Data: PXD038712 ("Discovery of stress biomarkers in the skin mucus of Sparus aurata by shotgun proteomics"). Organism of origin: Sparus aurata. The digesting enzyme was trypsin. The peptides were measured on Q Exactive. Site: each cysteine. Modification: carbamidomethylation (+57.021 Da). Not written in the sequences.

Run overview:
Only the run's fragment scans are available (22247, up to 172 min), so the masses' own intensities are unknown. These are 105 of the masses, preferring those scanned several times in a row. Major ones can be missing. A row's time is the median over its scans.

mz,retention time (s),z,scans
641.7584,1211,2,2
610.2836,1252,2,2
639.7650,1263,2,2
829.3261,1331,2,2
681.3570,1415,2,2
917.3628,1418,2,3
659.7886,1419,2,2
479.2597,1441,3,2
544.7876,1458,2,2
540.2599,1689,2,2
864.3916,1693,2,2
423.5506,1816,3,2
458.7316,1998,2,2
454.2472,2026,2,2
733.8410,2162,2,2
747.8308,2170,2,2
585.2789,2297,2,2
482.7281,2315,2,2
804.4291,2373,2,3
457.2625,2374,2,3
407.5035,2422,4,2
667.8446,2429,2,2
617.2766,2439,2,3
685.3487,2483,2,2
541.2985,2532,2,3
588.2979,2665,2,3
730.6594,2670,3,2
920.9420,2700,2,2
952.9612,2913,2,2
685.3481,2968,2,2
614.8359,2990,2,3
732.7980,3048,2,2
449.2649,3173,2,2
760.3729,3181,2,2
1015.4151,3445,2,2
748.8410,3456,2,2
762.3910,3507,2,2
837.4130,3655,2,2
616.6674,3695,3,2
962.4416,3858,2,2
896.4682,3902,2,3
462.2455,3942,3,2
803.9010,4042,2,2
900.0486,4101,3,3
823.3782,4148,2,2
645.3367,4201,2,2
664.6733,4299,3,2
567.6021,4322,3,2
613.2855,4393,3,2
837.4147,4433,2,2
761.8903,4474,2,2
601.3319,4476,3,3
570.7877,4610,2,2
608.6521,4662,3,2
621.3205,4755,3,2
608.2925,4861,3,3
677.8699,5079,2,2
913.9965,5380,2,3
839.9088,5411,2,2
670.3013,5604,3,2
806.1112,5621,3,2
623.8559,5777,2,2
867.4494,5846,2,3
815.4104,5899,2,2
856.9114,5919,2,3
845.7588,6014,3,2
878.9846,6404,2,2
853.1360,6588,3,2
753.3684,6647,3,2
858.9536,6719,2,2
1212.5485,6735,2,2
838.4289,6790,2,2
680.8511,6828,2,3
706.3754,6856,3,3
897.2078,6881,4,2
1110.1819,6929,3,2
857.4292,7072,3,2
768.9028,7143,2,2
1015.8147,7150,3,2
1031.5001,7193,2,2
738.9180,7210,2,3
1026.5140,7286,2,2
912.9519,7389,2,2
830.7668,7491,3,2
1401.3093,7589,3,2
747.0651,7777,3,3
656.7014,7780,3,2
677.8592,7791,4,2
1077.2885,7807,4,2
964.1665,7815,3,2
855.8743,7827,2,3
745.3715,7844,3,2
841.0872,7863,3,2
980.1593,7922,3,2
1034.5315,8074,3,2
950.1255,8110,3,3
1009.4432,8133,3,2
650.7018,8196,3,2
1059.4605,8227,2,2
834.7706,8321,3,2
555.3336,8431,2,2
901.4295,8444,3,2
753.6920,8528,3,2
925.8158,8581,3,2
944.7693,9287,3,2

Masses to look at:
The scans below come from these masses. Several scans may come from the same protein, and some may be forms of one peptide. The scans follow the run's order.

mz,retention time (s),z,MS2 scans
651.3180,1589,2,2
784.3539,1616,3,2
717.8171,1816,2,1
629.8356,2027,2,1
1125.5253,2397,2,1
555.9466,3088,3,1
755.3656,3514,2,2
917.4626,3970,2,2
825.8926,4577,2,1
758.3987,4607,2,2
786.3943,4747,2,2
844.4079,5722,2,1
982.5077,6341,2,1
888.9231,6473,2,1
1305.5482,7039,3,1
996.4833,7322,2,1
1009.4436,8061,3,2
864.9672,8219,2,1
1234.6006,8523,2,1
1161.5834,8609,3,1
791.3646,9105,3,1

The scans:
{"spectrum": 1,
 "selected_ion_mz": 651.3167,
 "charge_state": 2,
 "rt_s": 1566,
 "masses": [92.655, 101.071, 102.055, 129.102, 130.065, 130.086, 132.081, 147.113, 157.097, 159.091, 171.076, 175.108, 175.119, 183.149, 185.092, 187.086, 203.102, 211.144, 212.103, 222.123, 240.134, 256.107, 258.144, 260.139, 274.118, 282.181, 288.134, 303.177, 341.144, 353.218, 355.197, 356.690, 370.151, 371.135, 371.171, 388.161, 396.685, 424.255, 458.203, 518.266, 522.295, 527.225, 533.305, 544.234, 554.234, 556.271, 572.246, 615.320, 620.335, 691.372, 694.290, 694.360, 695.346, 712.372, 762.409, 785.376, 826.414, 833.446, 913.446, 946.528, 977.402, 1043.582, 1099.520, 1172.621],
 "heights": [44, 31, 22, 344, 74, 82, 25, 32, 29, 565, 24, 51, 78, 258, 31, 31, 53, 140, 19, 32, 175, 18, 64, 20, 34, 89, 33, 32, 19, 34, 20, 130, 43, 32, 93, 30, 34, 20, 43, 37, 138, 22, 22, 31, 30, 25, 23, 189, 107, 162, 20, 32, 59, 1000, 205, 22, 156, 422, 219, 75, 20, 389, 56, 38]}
Ranking:
1. TTWSNPPSQGAR (0.99)
Protein: Aspartate aminotransferase (GOT1, A0A671WT87)
Explained peaks: 101.07: Q immonium; 159.09: W immonium; 175.11: a2+; 175.12: y1+; 185.09: b2-H2O+; 203.10: b2+; 212.10: int(NP); 256.11: int(WS-H2O); 260.14: int(TW-CO); 274.12: int(WS); 288.13: int(TW); 303.18: y3+; 356.69: y7++; 370.15: int(WSN-H2O); 371.17: b3-H2O+; 388.16: int(WSN); 458.20: b4-H2O+; 518.27: y5+; 572.25: b5-H2O+; 615.32: y6+; 694.36: y7-H2O+; 695.35: y7-NH3+; 712.37: y7+; 826.41: y8+; 913.45: y9+; 1099.52: y10+
Likely interfering peptide: KEPIAAASSSALR (2+, m/z 650.86): 258.14: b2+; 355.20: b3+; 533.31: y5+; 620.34: y6+; 691.37: y7+; 762.41: y8+; 833.45: y9+; 946.53: y10+; 1043.58: y11+; 1172.62: y12+

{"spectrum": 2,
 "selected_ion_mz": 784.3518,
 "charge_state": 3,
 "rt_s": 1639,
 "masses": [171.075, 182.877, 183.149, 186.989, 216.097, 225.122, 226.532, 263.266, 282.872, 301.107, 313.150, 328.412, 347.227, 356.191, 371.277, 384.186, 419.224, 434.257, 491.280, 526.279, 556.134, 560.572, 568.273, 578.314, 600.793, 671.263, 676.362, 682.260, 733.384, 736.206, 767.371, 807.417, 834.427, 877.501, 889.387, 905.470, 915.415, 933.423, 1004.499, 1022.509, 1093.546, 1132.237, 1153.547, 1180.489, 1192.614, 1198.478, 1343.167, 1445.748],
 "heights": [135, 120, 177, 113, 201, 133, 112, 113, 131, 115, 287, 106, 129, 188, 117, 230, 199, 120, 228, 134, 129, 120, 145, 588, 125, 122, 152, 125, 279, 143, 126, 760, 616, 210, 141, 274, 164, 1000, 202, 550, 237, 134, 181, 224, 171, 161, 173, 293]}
Ranking: not identified
Several fragments fit a peptide of similar m/z: ASSGSAM[Oxidation]ATKPGVVSTATGGATGSGVK (3+, m/z 785.06): 676.36: y8+; 733.38: y9+; 834.43: y10+; 905.47: y11+; 1093.55: y13+; 1192.61: y14+

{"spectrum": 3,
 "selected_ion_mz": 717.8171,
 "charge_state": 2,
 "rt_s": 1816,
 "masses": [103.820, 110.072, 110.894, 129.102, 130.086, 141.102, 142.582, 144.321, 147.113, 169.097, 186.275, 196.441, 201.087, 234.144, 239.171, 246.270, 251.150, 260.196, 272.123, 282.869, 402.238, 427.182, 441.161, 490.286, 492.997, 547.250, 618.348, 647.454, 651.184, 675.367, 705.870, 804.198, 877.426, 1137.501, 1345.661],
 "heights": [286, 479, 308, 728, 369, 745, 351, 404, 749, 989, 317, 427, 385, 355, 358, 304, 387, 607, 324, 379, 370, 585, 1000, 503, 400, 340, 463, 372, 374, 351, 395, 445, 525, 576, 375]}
Ranking:
1. PAEEMDSGPISSSK (0.90)
Protein: Caspase-3 (CASP3, A0A671VEE6)
Explained peaks: 129.10: y1-H2O+; 130.09: y1-NH3+; 141.10: a2+; 147.11: y1+; 169.10: b2+; 234.14: y2+; 427.18: b4+; 618.35: y6+; 675.37: y7+; 877.43: y9+; 1137.50: y11+

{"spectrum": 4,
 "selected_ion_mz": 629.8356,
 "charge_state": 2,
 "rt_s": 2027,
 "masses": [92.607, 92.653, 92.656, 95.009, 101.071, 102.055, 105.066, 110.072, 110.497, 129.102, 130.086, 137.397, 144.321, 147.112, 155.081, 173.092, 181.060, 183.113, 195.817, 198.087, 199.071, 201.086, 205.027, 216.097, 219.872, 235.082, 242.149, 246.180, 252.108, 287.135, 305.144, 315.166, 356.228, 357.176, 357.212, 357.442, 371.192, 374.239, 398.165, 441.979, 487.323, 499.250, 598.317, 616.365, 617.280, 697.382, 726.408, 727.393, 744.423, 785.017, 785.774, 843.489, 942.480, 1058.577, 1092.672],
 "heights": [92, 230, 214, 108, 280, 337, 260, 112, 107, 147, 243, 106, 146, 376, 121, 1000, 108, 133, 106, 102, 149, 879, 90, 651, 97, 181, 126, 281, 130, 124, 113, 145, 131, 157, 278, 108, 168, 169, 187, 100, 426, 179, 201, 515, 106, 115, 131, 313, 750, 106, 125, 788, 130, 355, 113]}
Ranking:
1. AESQVQELQVK (0.99)
Protein: Myosin-9 (MYH9, A0A671YFK1)
Explained peaks: 101.07: Q immonium; 102.06: E immonium; 129.10: y1-H2O+; 130.09: y1-NH3+; 147.11: y1+; 173.09: a2+; 198.09: int(SQ-H2O); 201.09: b2+; 216.10: int(SQ); 242.15: int(LQ); 246.18: y2+; 315.17: int(SQV); 356.23: y3-H2O+; 357.18: int(VQE); 357.21: y3-NH3+; 371.19: int(QEL); 374.24: y3+; 398.17: b4-H2O+; 487.32: y4+; 499.25: int(QELQ); 616.37: y5+; 726.41: y6-H2O+; 727.39: y6-NH3+; 744.42: y6+; 843.49: y7+; 1058.58: y9+

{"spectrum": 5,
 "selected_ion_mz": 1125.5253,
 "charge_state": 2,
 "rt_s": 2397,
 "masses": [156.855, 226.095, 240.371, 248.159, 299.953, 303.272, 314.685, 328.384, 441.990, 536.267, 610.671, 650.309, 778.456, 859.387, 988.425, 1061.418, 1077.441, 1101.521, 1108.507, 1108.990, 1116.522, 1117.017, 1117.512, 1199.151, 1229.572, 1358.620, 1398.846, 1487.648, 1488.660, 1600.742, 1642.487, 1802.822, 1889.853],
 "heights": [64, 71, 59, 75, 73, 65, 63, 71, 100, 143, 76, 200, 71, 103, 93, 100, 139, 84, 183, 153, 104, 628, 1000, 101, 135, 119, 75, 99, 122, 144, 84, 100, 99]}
Ranking:
1. QTQTERDELQEEINSSNTK (0.99)
Protein: Myosin-9 (MYH9, A0A671YFK1)
Explained peaks: 248.16: y2+; 536.27: y5+; 650.31: y6+; 859.39: b7+; 988.43: b8+; 1101.52: b9+; 1116.52: p-H2O++; 1117.02: p-NH3++; 1117.51: p-NH3++ isotope; 1229.57: b10+; 1358.62: b11+; 1487.65: b12+; 1488.66: y13-H2O+; 1600.74: b13+

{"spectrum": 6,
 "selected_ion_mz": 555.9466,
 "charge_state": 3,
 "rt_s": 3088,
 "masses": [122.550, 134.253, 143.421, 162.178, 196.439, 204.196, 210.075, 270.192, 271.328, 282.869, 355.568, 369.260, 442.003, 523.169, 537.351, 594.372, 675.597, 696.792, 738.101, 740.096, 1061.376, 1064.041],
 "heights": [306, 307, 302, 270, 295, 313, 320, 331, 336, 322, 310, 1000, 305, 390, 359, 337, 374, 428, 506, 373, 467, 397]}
Ranking:
1. RIVPAGQGADYEDFK (0.75)
Protein: Coactosin-like protein (COTL1, A0A671UQZ4), if the peptide is right
Explained peaks: 270.19: b2+; 369.26: b3+; 523.17: int(DYED); 537.35: b5+; 594.37: b6+

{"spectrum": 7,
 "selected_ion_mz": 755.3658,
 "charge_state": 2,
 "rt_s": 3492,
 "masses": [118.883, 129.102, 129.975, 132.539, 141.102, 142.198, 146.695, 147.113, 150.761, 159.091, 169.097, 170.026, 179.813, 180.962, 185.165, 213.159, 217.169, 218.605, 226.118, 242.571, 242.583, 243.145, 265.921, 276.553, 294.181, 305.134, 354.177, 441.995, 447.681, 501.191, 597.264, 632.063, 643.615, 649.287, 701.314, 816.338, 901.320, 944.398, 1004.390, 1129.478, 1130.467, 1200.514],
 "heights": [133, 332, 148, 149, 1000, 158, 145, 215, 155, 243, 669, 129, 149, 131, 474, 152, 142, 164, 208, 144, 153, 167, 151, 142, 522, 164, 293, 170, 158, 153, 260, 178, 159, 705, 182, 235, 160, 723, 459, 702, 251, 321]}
Ranking:
1. IVPAGQGADYEDFK (0.99)
Protein: Coactosin-like protein (COTL1, A0A671UQZ4)
Explained peaks: 129.10: y1-H2O+; 147.11: y1+; 185.17: a2+; 213.16: b2+; 226.12: int(PAG); 294.18: y2+; 354.18: int(PAGQ); 649.29: y12++; 701.31: y5+; 816.34: y6+; 944.40: y8+; 1129.48: y10+; 1200.51: y11+

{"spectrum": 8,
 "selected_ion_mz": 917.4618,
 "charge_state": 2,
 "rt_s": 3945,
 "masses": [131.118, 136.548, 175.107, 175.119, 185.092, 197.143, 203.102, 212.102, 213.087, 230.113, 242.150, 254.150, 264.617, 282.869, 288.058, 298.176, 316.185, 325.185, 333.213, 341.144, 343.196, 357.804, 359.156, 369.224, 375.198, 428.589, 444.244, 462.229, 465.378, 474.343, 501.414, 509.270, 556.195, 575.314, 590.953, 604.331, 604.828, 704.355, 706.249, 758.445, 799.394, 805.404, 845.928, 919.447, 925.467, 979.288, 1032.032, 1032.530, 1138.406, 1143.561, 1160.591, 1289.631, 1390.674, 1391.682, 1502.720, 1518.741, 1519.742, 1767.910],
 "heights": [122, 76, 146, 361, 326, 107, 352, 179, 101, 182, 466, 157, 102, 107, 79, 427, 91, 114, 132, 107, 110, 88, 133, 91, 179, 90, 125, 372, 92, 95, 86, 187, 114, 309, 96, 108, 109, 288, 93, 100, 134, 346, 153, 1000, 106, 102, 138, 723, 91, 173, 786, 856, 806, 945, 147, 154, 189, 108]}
Ranking:
1. TTLQTEQLNTELSAER (0.99)
Protein: Myosin-9 (MYH9, A0A671YFK1)
Explained peaks: 175.11: a2+; 175.12: y1+; 185.09: b2-H2O+; 203.10: b2+; 212.10: int(QT-H2O); 230.11: int(QT); 242.15: int(LQ); 298.18: b3-H2O+; 316.19: b3+; 325.19: int(TLQ-H2O); 341.14: int(QTE-H2O); 343.20: int(TLQ); 359.16: int(QTE); 375.20: y3+; 444.24: b4+; 462.23: y4+; 575.31: y5+; 704.36: y6+; 805.40: y7+; 919.45: y8+; 1032.53: y9+; 1143.56: y10-NH3+; 1160.59: y10+; 1289.63: y11+; 1390.67: y12+; 1391.68: y12+ isotope; 1518.74: y13+; 1519.74: y13+ isotope

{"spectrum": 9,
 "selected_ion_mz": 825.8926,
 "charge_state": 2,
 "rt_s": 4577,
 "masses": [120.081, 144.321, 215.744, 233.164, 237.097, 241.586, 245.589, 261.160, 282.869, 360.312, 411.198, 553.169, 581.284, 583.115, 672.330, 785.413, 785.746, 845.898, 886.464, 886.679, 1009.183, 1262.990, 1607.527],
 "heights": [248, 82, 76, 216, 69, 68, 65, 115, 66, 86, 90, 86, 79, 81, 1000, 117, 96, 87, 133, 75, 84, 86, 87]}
Ranking: no peptide assigned

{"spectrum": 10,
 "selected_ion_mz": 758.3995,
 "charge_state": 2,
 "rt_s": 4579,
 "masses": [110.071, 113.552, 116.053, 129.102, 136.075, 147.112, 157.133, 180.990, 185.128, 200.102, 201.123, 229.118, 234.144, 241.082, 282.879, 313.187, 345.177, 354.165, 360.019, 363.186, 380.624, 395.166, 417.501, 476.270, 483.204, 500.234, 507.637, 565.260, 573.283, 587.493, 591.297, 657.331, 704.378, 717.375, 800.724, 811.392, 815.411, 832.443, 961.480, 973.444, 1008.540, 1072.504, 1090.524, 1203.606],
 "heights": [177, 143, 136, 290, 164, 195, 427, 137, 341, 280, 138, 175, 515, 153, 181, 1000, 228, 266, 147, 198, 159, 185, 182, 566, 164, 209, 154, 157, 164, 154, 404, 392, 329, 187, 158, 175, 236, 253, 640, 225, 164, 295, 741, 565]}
Ranking:
1. IAQLEEQLDIESK (0.99)
Protein: Myosin-9 (MYH9, A0A671YFK1)
Explained peaks: 129.10: y1-H2O+; 147.11: y1+; 157.13: a2+; 185.13: b2+; 200.10: int(AQ); 201.12: int(LD-CO); 229.12: int(LD); 234.14: y2+; 313.19: b3+; 345.18: y3-H2O+; 363.19: y3+; 476.27: y4+; 500.23: int(QLEE); 573.28: y5-H2O+; 591.30: y5+; 657.33: y11-H2O++; 704.38: y6+; 815.41: y7-NH3+; 832.44: y7+; 961.48: y8+; 1072.50: y9-H2O+; 1090.52: y9+; 1203.61: y10+

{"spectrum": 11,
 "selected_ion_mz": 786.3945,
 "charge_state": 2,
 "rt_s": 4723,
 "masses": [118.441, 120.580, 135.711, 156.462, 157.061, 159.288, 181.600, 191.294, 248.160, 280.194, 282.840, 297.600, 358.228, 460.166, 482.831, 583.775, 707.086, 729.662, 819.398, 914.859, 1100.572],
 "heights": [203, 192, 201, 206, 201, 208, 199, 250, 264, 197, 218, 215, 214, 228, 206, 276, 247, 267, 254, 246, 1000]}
Ranking:
1. SGVNNPLAQADWATK (0.60)
Protein: Myosin-9 (MYH9, A0A671YFK1), if the peptide is right
Explained peaks: 248.16: y2+; 819.40: y7+; 1100.57: y10+

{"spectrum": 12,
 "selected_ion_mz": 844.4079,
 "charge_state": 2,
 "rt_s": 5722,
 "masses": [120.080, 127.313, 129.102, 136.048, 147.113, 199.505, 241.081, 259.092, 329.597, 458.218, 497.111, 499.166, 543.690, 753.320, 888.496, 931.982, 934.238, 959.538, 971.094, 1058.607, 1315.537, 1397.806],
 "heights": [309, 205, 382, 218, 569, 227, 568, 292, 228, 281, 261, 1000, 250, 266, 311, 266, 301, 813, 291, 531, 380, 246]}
Ranking:
1. [Gln->pyro-Glu]-QEEEMVAKEEELIK (0.99)
Protein: Myosin-9 (MYH9, A0A671YFK1)
Explained peaks: 129.10: y1-H2O+; 147.11: y1+; 241.08: b2+; 259.09: int(EE); 499.17: b4+; 888.50: y7+; 959.54: y8+; 1058.61: y9+; 1315.54: b11+

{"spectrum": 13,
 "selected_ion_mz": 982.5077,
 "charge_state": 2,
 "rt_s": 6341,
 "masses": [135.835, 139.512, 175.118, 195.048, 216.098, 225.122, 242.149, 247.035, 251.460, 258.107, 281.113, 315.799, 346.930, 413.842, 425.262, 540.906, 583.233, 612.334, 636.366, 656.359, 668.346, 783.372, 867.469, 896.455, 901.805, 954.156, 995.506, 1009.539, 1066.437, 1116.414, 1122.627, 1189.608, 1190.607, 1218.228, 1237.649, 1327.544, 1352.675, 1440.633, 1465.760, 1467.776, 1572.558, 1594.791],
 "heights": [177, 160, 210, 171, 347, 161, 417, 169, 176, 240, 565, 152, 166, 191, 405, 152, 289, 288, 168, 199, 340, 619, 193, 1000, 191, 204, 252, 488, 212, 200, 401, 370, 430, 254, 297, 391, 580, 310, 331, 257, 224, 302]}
Ranking:
1. LQQELDDLILDQDHLR (0.99)
Protein: Myosin-9 (MYH9, A0A671YFK1)
Explained peaks: 175.12: y1+; 225.12: b2-NH3+; 242.15: b2+; 258.11: int(QE); 425.26: y3+; 612.33: b5+; 668.35: y5+; 783.37: y6+; 896.46: y7+; 1009.54: y8+; 1122.63: y9+; 1237.65: y10+; 1352.68: y11+; 1465.76: y12+; 1594.79: y13+

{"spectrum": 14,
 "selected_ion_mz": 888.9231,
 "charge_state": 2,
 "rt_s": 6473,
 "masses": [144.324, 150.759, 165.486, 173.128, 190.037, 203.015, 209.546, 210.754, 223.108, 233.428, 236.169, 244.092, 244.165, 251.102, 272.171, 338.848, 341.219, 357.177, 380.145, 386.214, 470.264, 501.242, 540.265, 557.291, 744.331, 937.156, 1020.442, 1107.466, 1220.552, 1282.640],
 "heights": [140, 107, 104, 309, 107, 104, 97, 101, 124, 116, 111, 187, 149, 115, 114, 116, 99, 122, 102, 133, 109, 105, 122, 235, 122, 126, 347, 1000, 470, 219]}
Ranking:
1. SLENLISFEENDNPR (0.99)
Protein: RING-type E3 ubiquitin transferase (trim25, A0A671TF56)
Explained peaks: 173.13: a2+; 244.09: int(EN); 272.17: y2+; 341.22: int(NLI); 357.18: int(LEN); 386.21: y3+; 470.26: int(LENL); 501.24: y4+; 540.27: b5-NH3+; 557.29: b5+; 744.33: y6+; 1020.44: y8+; 1107.47: y9+; 1220.55: y10+

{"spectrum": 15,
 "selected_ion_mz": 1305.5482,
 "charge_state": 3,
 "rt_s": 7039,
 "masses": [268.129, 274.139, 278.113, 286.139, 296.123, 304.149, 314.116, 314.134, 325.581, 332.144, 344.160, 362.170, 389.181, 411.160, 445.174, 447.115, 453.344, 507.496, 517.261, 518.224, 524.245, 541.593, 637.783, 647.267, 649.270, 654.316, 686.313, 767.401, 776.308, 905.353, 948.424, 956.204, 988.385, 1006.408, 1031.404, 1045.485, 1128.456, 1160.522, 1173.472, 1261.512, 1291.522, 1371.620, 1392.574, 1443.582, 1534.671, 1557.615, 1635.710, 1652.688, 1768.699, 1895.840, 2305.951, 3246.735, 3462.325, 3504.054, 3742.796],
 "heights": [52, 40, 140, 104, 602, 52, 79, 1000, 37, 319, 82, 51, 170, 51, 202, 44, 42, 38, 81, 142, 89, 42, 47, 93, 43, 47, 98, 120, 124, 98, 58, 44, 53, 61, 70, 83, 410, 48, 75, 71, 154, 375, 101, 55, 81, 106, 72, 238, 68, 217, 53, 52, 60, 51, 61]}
Ranking:
1. [Acetyl]-STTMPYQEEEETTTAYDPYTYPNDYDLHTGDPK (0.90)
Protein: Eukaryotic translation initiation factor 3 subunit L (EIF3L, A0A671XK34)
Explained peaks: 274.14: int(TTA); 304.15: a3+; 314.13: b3-H2O+; 332.14: b3+; 344.16: int(PYT-H2O); 362.17: int(PYT); 389.18: int(PYQ); 411.16: int(HTGD); 445.17: b4-H2O+; 517.26: y5+; 518.22: int(PYQE); 637.78: y11++; 647.27: int(PYQEE); 654.32: y6+; 686.31: y12++; 767.40: y7+; 776.31: int(PYQEEE); 948.42: y16++; 1045.49: y9+; 1160.52: y10+; 1371.62: y12+; 1534.67: y13+; 1635.71: y14+; 1895.84: y16+

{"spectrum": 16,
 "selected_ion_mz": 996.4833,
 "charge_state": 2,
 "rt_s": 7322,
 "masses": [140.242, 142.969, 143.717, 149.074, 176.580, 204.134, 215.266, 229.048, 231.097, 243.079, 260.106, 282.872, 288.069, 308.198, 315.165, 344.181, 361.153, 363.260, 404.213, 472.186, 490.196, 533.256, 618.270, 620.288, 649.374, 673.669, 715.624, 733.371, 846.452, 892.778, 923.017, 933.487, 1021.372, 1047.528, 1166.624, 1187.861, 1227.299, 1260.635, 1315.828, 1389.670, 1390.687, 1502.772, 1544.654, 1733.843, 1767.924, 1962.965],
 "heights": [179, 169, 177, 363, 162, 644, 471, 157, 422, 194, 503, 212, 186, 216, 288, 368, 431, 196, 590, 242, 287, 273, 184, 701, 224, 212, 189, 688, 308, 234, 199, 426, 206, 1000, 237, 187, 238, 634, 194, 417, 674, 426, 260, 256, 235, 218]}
Ranking:
1. MQTELENVNSLLSEAEGK (0.99)
Protein: Myosin-9 (MYH9, A0A671YFK1)
Explained peaks: 204.13: y2+; 231.10: int(TE); 243.08: b2-NH3+; 260.11: b2+; 315.17: y3-H2O+; 344.18: int(TEL); 361.15: b3+; 404.21: y4+; 472.19: b4-H2O+; 490.20: b4+; 533.26: y5+; 620.29: y6+; 733.37: y7+; 846.45: y8+; 933.49: y9+; 1047.53: y10+; 1260.64: y12+; 1502.77: y14+

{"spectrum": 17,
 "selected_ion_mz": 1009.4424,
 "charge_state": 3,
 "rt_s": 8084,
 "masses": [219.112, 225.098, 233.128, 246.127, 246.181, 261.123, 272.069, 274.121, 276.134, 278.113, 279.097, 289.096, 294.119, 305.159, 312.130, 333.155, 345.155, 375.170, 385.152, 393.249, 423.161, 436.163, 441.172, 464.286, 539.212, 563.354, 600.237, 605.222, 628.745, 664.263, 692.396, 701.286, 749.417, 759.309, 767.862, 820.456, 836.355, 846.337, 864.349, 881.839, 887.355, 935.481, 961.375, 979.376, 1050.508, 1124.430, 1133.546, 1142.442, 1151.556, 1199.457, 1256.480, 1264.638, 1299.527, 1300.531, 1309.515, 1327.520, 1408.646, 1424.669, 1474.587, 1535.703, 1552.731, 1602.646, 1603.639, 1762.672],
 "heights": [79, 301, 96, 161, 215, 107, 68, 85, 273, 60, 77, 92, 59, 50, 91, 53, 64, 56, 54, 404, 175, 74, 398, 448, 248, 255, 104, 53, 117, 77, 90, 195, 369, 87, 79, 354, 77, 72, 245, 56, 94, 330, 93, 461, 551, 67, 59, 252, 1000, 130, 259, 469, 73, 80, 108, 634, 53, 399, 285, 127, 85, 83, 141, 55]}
Ranking:
1. SHSEPYYDYGGAFQCLTDDAGEVAFVK (0.75)
Explained peaks: 219.11: int(AF); 225.10: b2+; 233.13: int(PY-CO); 246.13: int(CL-CO); 246.18: y2+; 261.12: int(PY); 274.12: int(CL); 276.13: int(FQ); 278.11: int(YGG); 279.10: int(YD); 289.10: int(QC); 294.12: b3-H2O+; 312.13: b3+; 333.16: int(GGAF); 375.17: int(CLT); 393.25: y3+; 423.16: b4-H2O+; 436.16: int(FQC); 441.17: b4+; 464.29: y4+; 539.21: int(PYYD); 563.35: y5+; 600.24: b10++; 605.22: int(YYDY); 628.75: b11++; 664.26: b12++; 692.40: y6+; 701.29: b6+; 749.42: y7+; 767.86: y14-H2O++; 820.46: y8+; 836.36: a7+; 846.34: b7-H2O+; 864.35: b7+; 881.84: b15++; 935.48: y9+; 961.38: b8-H2O+; 979.38: b8+; 1050.51: y10+; 1124.43: b9-H2O+; 1133.55: y11-H2O+; 1142.44: b9+; 1151.56: y11+; 1199.46: b10+; 1256.48: b11+; 1264.64: y12+; 1299.53: a12+; 1300.53: a12+ isotope; 1309.52: b12-H2O+; 1327.52: b12+; 1424.67: y13+; 1474.59: b13+; 1535.70: y14-NH3+; 1552.73: y14+; 1602.65: b14+; 1603.64: b14+ isotope; 1762.67: b15+

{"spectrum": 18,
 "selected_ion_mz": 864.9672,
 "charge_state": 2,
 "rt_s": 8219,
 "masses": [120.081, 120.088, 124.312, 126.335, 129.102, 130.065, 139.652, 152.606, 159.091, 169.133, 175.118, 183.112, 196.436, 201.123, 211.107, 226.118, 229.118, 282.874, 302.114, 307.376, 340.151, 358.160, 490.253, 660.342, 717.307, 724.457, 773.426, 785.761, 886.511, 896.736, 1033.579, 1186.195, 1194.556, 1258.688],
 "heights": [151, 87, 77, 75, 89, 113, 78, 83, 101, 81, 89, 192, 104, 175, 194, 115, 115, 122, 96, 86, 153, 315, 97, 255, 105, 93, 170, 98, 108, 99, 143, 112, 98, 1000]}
Ranking:
1. EVELPGAFILGAAGAASR (0.90)
Protein: Chromosome 11 open reading frame 54 (C11orf54, A0A671U1P1)
Explained peaks: 120.08: F immonium; 175.12: y1+; 201.12: a2+; 211.11: b2-H2O+; 226.12: int(PGA); 229.12: b2+; 340.15: b3-H2O+; 358.16: b3+; 660.34: y8+; 773.43: y9+; 886.51: y10+; 1033.58: y11+; 1258.69: y14+

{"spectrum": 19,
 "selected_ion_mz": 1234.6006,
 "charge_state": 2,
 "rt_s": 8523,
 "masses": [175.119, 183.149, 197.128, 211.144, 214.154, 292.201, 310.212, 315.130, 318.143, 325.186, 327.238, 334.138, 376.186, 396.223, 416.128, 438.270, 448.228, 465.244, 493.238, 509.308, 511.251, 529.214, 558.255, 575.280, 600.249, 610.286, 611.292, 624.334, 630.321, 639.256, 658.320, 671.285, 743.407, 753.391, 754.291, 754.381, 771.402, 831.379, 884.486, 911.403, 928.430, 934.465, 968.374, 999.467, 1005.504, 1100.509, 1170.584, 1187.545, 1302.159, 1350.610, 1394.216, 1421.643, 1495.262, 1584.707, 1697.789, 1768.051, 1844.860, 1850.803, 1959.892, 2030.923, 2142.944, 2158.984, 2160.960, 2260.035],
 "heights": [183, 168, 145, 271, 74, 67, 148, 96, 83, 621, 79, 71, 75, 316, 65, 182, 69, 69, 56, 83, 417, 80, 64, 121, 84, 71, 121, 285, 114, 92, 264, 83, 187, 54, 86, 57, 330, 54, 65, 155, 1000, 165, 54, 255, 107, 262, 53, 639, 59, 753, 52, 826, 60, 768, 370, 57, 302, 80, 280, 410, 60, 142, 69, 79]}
Ranking:
1. IPVQADFLYAYSTAPGYYSWR (0.99)
Protein: Caspase-3 (CASP3, A0A671VEE6)
Explained peaks: 175.12: y1+; 183.15: a2+; 197.13: int(PV); 211.14: b2+; 292.20: b3-H2O+; 310.21: b3+; 315.13: int(QAD); 318.14: int(PGY); 325.19: int(PVQ); 334.14: int(ADF); 376.19: int(DFL); 396.22: int(PVQA); 438.27: b4+; 448.23: y3+; 509.31: b5+; 511.25: int(LYAY); 611.29: y4+; 624.33: b6+; 658.32: int(PVQADF); 743.41: a7+; 753.39: b7-H2O+; 754.38: b7-NH3+; 771.40: b7+; 831.38: y6+; 884.49: b8+; 911.40: y7-NH3+; 928.43: y7+; 999.47: y8+; 1100.51: y9+; 1187.55: y10+; 1350.61: y11+; 1421.64: y12+; 1584.71: y13+; 1697.79: y14+; 1844.86: y15+; 1959.89: y16+; 2030.92: y17+; 2158.98: y18+

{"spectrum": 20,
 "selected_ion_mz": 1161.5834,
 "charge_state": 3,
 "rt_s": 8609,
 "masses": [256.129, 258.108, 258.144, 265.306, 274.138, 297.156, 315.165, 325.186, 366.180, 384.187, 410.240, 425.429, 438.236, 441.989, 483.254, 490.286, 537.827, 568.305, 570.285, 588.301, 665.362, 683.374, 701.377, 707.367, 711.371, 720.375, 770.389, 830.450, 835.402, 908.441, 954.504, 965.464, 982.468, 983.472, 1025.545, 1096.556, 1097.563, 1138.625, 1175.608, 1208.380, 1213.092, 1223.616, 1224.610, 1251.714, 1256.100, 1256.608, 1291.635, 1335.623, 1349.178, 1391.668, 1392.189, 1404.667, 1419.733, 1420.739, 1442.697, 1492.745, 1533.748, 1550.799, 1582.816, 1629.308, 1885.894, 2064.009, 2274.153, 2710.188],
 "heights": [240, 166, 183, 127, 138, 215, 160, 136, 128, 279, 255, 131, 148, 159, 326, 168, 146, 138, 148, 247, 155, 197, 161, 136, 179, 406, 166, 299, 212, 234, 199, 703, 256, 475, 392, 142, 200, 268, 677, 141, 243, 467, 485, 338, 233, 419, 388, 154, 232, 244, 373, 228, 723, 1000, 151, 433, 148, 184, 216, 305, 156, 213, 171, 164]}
Ranking:
1. FVAVSHEALALLGLDGEEVQNDPLGPEYLSGSR (0.90)
Protein: Selenoprotein O (SELENOO, A0A671THU5)
Explained peaks: 258.14: int(AVS); 588.30: y11++; 770.39: b7+; 908.44: y8+; 954.50: b9+; 965.46: y9+; 1025.55: b10+; 1138.63: b11+; 1175.61: y11+; 1251.71: b12+; 1256.10: y24-H2O++; 1256.61: y24-NH3++; 1392.19: b27-H2O++; 1404.67: y13+; 1533.75: y29++; 1582.82: b30++

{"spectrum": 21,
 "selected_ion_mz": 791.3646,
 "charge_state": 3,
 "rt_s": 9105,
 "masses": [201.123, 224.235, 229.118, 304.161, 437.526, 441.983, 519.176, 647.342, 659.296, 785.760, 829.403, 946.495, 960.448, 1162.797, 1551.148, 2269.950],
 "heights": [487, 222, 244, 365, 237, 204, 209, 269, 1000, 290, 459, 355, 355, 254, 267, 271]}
Ranking:
1. DLFTETMDAFQIMGIPEEER (0.90)
Protein: Myosin-9 (MYH9, A0A671YFK1)
Explained peaks: 201.12: a2+; 229.12: b2+; 304.16: y2+; 659.30: y5+; 829.40: y7+; 960.45: y8+

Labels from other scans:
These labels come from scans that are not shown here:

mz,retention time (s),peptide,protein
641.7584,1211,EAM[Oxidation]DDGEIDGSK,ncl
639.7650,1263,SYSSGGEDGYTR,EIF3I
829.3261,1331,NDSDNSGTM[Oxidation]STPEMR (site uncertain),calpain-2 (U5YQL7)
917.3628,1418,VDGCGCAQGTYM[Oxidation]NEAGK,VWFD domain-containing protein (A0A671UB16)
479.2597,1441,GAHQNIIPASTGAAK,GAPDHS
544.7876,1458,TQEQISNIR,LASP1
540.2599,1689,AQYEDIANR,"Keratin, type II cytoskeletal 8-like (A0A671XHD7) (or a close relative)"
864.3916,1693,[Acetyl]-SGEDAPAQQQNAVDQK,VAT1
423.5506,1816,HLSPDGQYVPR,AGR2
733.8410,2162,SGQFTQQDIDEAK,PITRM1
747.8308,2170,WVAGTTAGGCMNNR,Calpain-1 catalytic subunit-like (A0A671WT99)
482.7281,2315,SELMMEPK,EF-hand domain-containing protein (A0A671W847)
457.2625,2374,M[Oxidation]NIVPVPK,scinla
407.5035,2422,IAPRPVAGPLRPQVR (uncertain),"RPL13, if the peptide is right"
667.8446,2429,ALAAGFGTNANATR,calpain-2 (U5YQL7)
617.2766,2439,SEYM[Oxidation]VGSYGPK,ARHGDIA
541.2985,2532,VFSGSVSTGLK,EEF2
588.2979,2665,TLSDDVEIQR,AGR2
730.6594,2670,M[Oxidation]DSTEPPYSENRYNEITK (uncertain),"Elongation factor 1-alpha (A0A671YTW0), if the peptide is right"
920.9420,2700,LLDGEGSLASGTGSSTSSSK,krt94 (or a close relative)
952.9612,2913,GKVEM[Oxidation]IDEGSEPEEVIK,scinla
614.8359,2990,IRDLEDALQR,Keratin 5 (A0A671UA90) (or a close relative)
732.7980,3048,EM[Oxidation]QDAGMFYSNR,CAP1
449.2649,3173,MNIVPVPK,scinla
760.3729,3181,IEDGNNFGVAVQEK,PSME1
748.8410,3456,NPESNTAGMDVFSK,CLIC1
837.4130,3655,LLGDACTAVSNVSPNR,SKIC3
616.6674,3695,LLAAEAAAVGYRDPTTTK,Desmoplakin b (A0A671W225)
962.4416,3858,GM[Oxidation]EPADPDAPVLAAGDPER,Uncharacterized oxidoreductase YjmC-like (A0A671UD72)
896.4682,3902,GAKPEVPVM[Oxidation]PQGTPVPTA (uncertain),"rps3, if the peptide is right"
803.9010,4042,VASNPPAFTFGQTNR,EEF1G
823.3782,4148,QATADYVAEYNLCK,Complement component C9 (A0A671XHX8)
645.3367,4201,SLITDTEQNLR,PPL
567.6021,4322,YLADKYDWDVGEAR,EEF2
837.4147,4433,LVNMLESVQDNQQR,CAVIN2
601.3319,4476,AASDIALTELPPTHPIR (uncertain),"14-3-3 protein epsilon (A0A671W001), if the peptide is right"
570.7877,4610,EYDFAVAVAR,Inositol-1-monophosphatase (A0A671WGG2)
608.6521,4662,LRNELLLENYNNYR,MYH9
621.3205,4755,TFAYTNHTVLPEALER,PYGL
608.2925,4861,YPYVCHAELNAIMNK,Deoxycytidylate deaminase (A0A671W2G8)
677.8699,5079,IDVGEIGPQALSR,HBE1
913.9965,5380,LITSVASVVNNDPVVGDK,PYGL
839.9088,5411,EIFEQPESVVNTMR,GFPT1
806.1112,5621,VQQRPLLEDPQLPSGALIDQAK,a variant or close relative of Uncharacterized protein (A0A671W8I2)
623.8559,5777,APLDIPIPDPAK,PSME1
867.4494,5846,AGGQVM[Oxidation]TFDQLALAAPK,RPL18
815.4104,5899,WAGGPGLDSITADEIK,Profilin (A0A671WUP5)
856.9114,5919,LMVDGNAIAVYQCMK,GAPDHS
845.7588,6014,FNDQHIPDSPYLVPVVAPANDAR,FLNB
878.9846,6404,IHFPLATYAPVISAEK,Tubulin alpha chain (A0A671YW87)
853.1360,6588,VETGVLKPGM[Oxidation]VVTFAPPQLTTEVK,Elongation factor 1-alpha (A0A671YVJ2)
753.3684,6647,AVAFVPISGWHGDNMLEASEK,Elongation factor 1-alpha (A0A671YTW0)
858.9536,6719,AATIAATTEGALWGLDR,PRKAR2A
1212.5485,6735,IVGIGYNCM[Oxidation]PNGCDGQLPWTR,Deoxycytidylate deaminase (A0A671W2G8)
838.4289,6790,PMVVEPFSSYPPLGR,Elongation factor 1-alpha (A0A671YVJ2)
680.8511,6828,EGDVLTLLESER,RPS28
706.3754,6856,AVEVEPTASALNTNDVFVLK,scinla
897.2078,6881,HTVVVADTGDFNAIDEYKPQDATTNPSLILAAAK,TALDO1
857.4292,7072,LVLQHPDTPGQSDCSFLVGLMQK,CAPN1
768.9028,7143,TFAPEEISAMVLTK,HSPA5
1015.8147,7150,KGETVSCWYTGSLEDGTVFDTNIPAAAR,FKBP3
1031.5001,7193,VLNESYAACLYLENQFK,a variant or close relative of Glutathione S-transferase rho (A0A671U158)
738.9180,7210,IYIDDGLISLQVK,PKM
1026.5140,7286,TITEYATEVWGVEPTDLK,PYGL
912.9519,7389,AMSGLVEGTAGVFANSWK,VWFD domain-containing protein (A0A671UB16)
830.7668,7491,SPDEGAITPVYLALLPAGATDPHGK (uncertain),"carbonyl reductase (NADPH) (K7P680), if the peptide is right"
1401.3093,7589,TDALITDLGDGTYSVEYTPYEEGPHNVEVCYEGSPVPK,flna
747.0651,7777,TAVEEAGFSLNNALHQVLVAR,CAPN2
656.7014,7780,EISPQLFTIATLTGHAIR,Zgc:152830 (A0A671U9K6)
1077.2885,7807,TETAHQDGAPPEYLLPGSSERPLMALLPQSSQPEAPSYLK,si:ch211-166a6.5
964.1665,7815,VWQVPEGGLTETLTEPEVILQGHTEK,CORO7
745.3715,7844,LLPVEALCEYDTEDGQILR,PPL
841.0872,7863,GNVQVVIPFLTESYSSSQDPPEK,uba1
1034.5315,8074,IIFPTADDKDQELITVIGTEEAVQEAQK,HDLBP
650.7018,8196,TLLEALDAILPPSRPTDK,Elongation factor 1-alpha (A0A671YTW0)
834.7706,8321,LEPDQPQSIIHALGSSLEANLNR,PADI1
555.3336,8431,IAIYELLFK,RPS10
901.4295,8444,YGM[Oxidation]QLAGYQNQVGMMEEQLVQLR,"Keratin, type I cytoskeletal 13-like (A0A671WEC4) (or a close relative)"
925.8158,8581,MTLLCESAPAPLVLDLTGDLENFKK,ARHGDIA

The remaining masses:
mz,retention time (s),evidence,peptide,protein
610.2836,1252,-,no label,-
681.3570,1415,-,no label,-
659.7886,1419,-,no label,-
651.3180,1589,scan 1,TTWSNPPSQGAR,GOT1
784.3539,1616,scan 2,no label,-
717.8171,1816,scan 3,PAEEMDSGPISSSK,CASP3
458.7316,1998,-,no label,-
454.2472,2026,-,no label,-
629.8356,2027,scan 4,AESQVQELQVK,MYH9
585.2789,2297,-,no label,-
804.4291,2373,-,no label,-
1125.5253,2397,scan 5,QTQTERDELQEEINSSNTK,MYH9
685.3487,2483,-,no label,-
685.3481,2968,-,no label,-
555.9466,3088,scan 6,RIVPAGQGADYEDFK (uncertain),"COTL1, if the peptide is right"
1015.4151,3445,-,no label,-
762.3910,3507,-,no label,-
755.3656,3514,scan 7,IVPAGQGADYEDFK,COTL1
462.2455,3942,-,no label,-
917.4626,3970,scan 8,TTLQTEQLNTELSAER,MYH9
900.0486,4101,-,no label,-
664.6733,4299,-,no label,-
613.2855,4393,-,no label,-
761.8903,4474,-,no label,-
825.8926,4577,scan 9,no label,-
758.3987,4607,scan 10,IAQLEEQLDIESK,MYH9
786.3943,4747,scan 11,SGVNNPLAQADWATK (uncertain),"MYH9, if the peptide is right"
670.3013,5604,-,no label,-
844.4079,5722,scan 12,[Gln->pyro-Glu]-QEEEMVAKEEELIK,MYH9
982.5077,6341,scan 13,LQQELDDLILDQDHLR,MYH9
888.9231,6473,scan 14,SLENLISFEENDNPR,trim25
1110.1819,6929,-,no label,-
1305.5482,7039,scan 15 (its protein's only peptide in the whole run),[Acetyl]-STTMPYQEEEETTTAYDPYTYPNDYDLHTGDPK,EIF3L (rests on one peptide)
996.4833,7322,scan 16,MQTELENVNSLLSEAEGK,MYH9
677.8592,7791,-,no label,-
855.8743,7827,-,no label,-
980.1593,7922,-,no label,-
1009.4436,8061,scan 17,SHSEPYYDYGGAFQCLTDDAGEVAFVK (uncertain),-
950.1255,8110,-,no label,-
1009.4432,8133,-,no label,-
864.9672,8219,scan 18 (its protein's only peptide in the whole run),EVELPGAFILGAAGAASR,C11orf54 (rests on one peptide)
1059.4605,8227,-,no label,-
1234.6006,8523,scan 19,IPVQADFLYAYSTAPGYYSWR,CASP3
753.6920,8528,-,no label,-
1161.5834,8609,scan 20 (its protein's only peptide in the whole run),FVAVSHEALALLGLDGEEVQNDPLGPEYLSGSR,SELENOO (rests on one peptide)
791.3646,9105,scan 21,DLFTETMDAFQIMGIPEEER,MYH9
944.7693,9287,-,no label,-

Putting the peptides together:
- Scans 3 and 19: 2 peptides of Caspase-3 (CASP3, A0A671VEE6). These scans cover residues 30-43 and 200-220 of its 290 residues.
- Scans 4, 5, 8, 10, 12, 13, 16 and 21: 8 peptides of Myosin-9 (MYH9, A0A671YFK1). These scans cover residues 322-341, 847-860, 1254-1264, 1282-1299, 1422-1437, 1702-1720, 1759-1774 and 1820-1832 of its 1960 residues. Scan 11 may belong here too.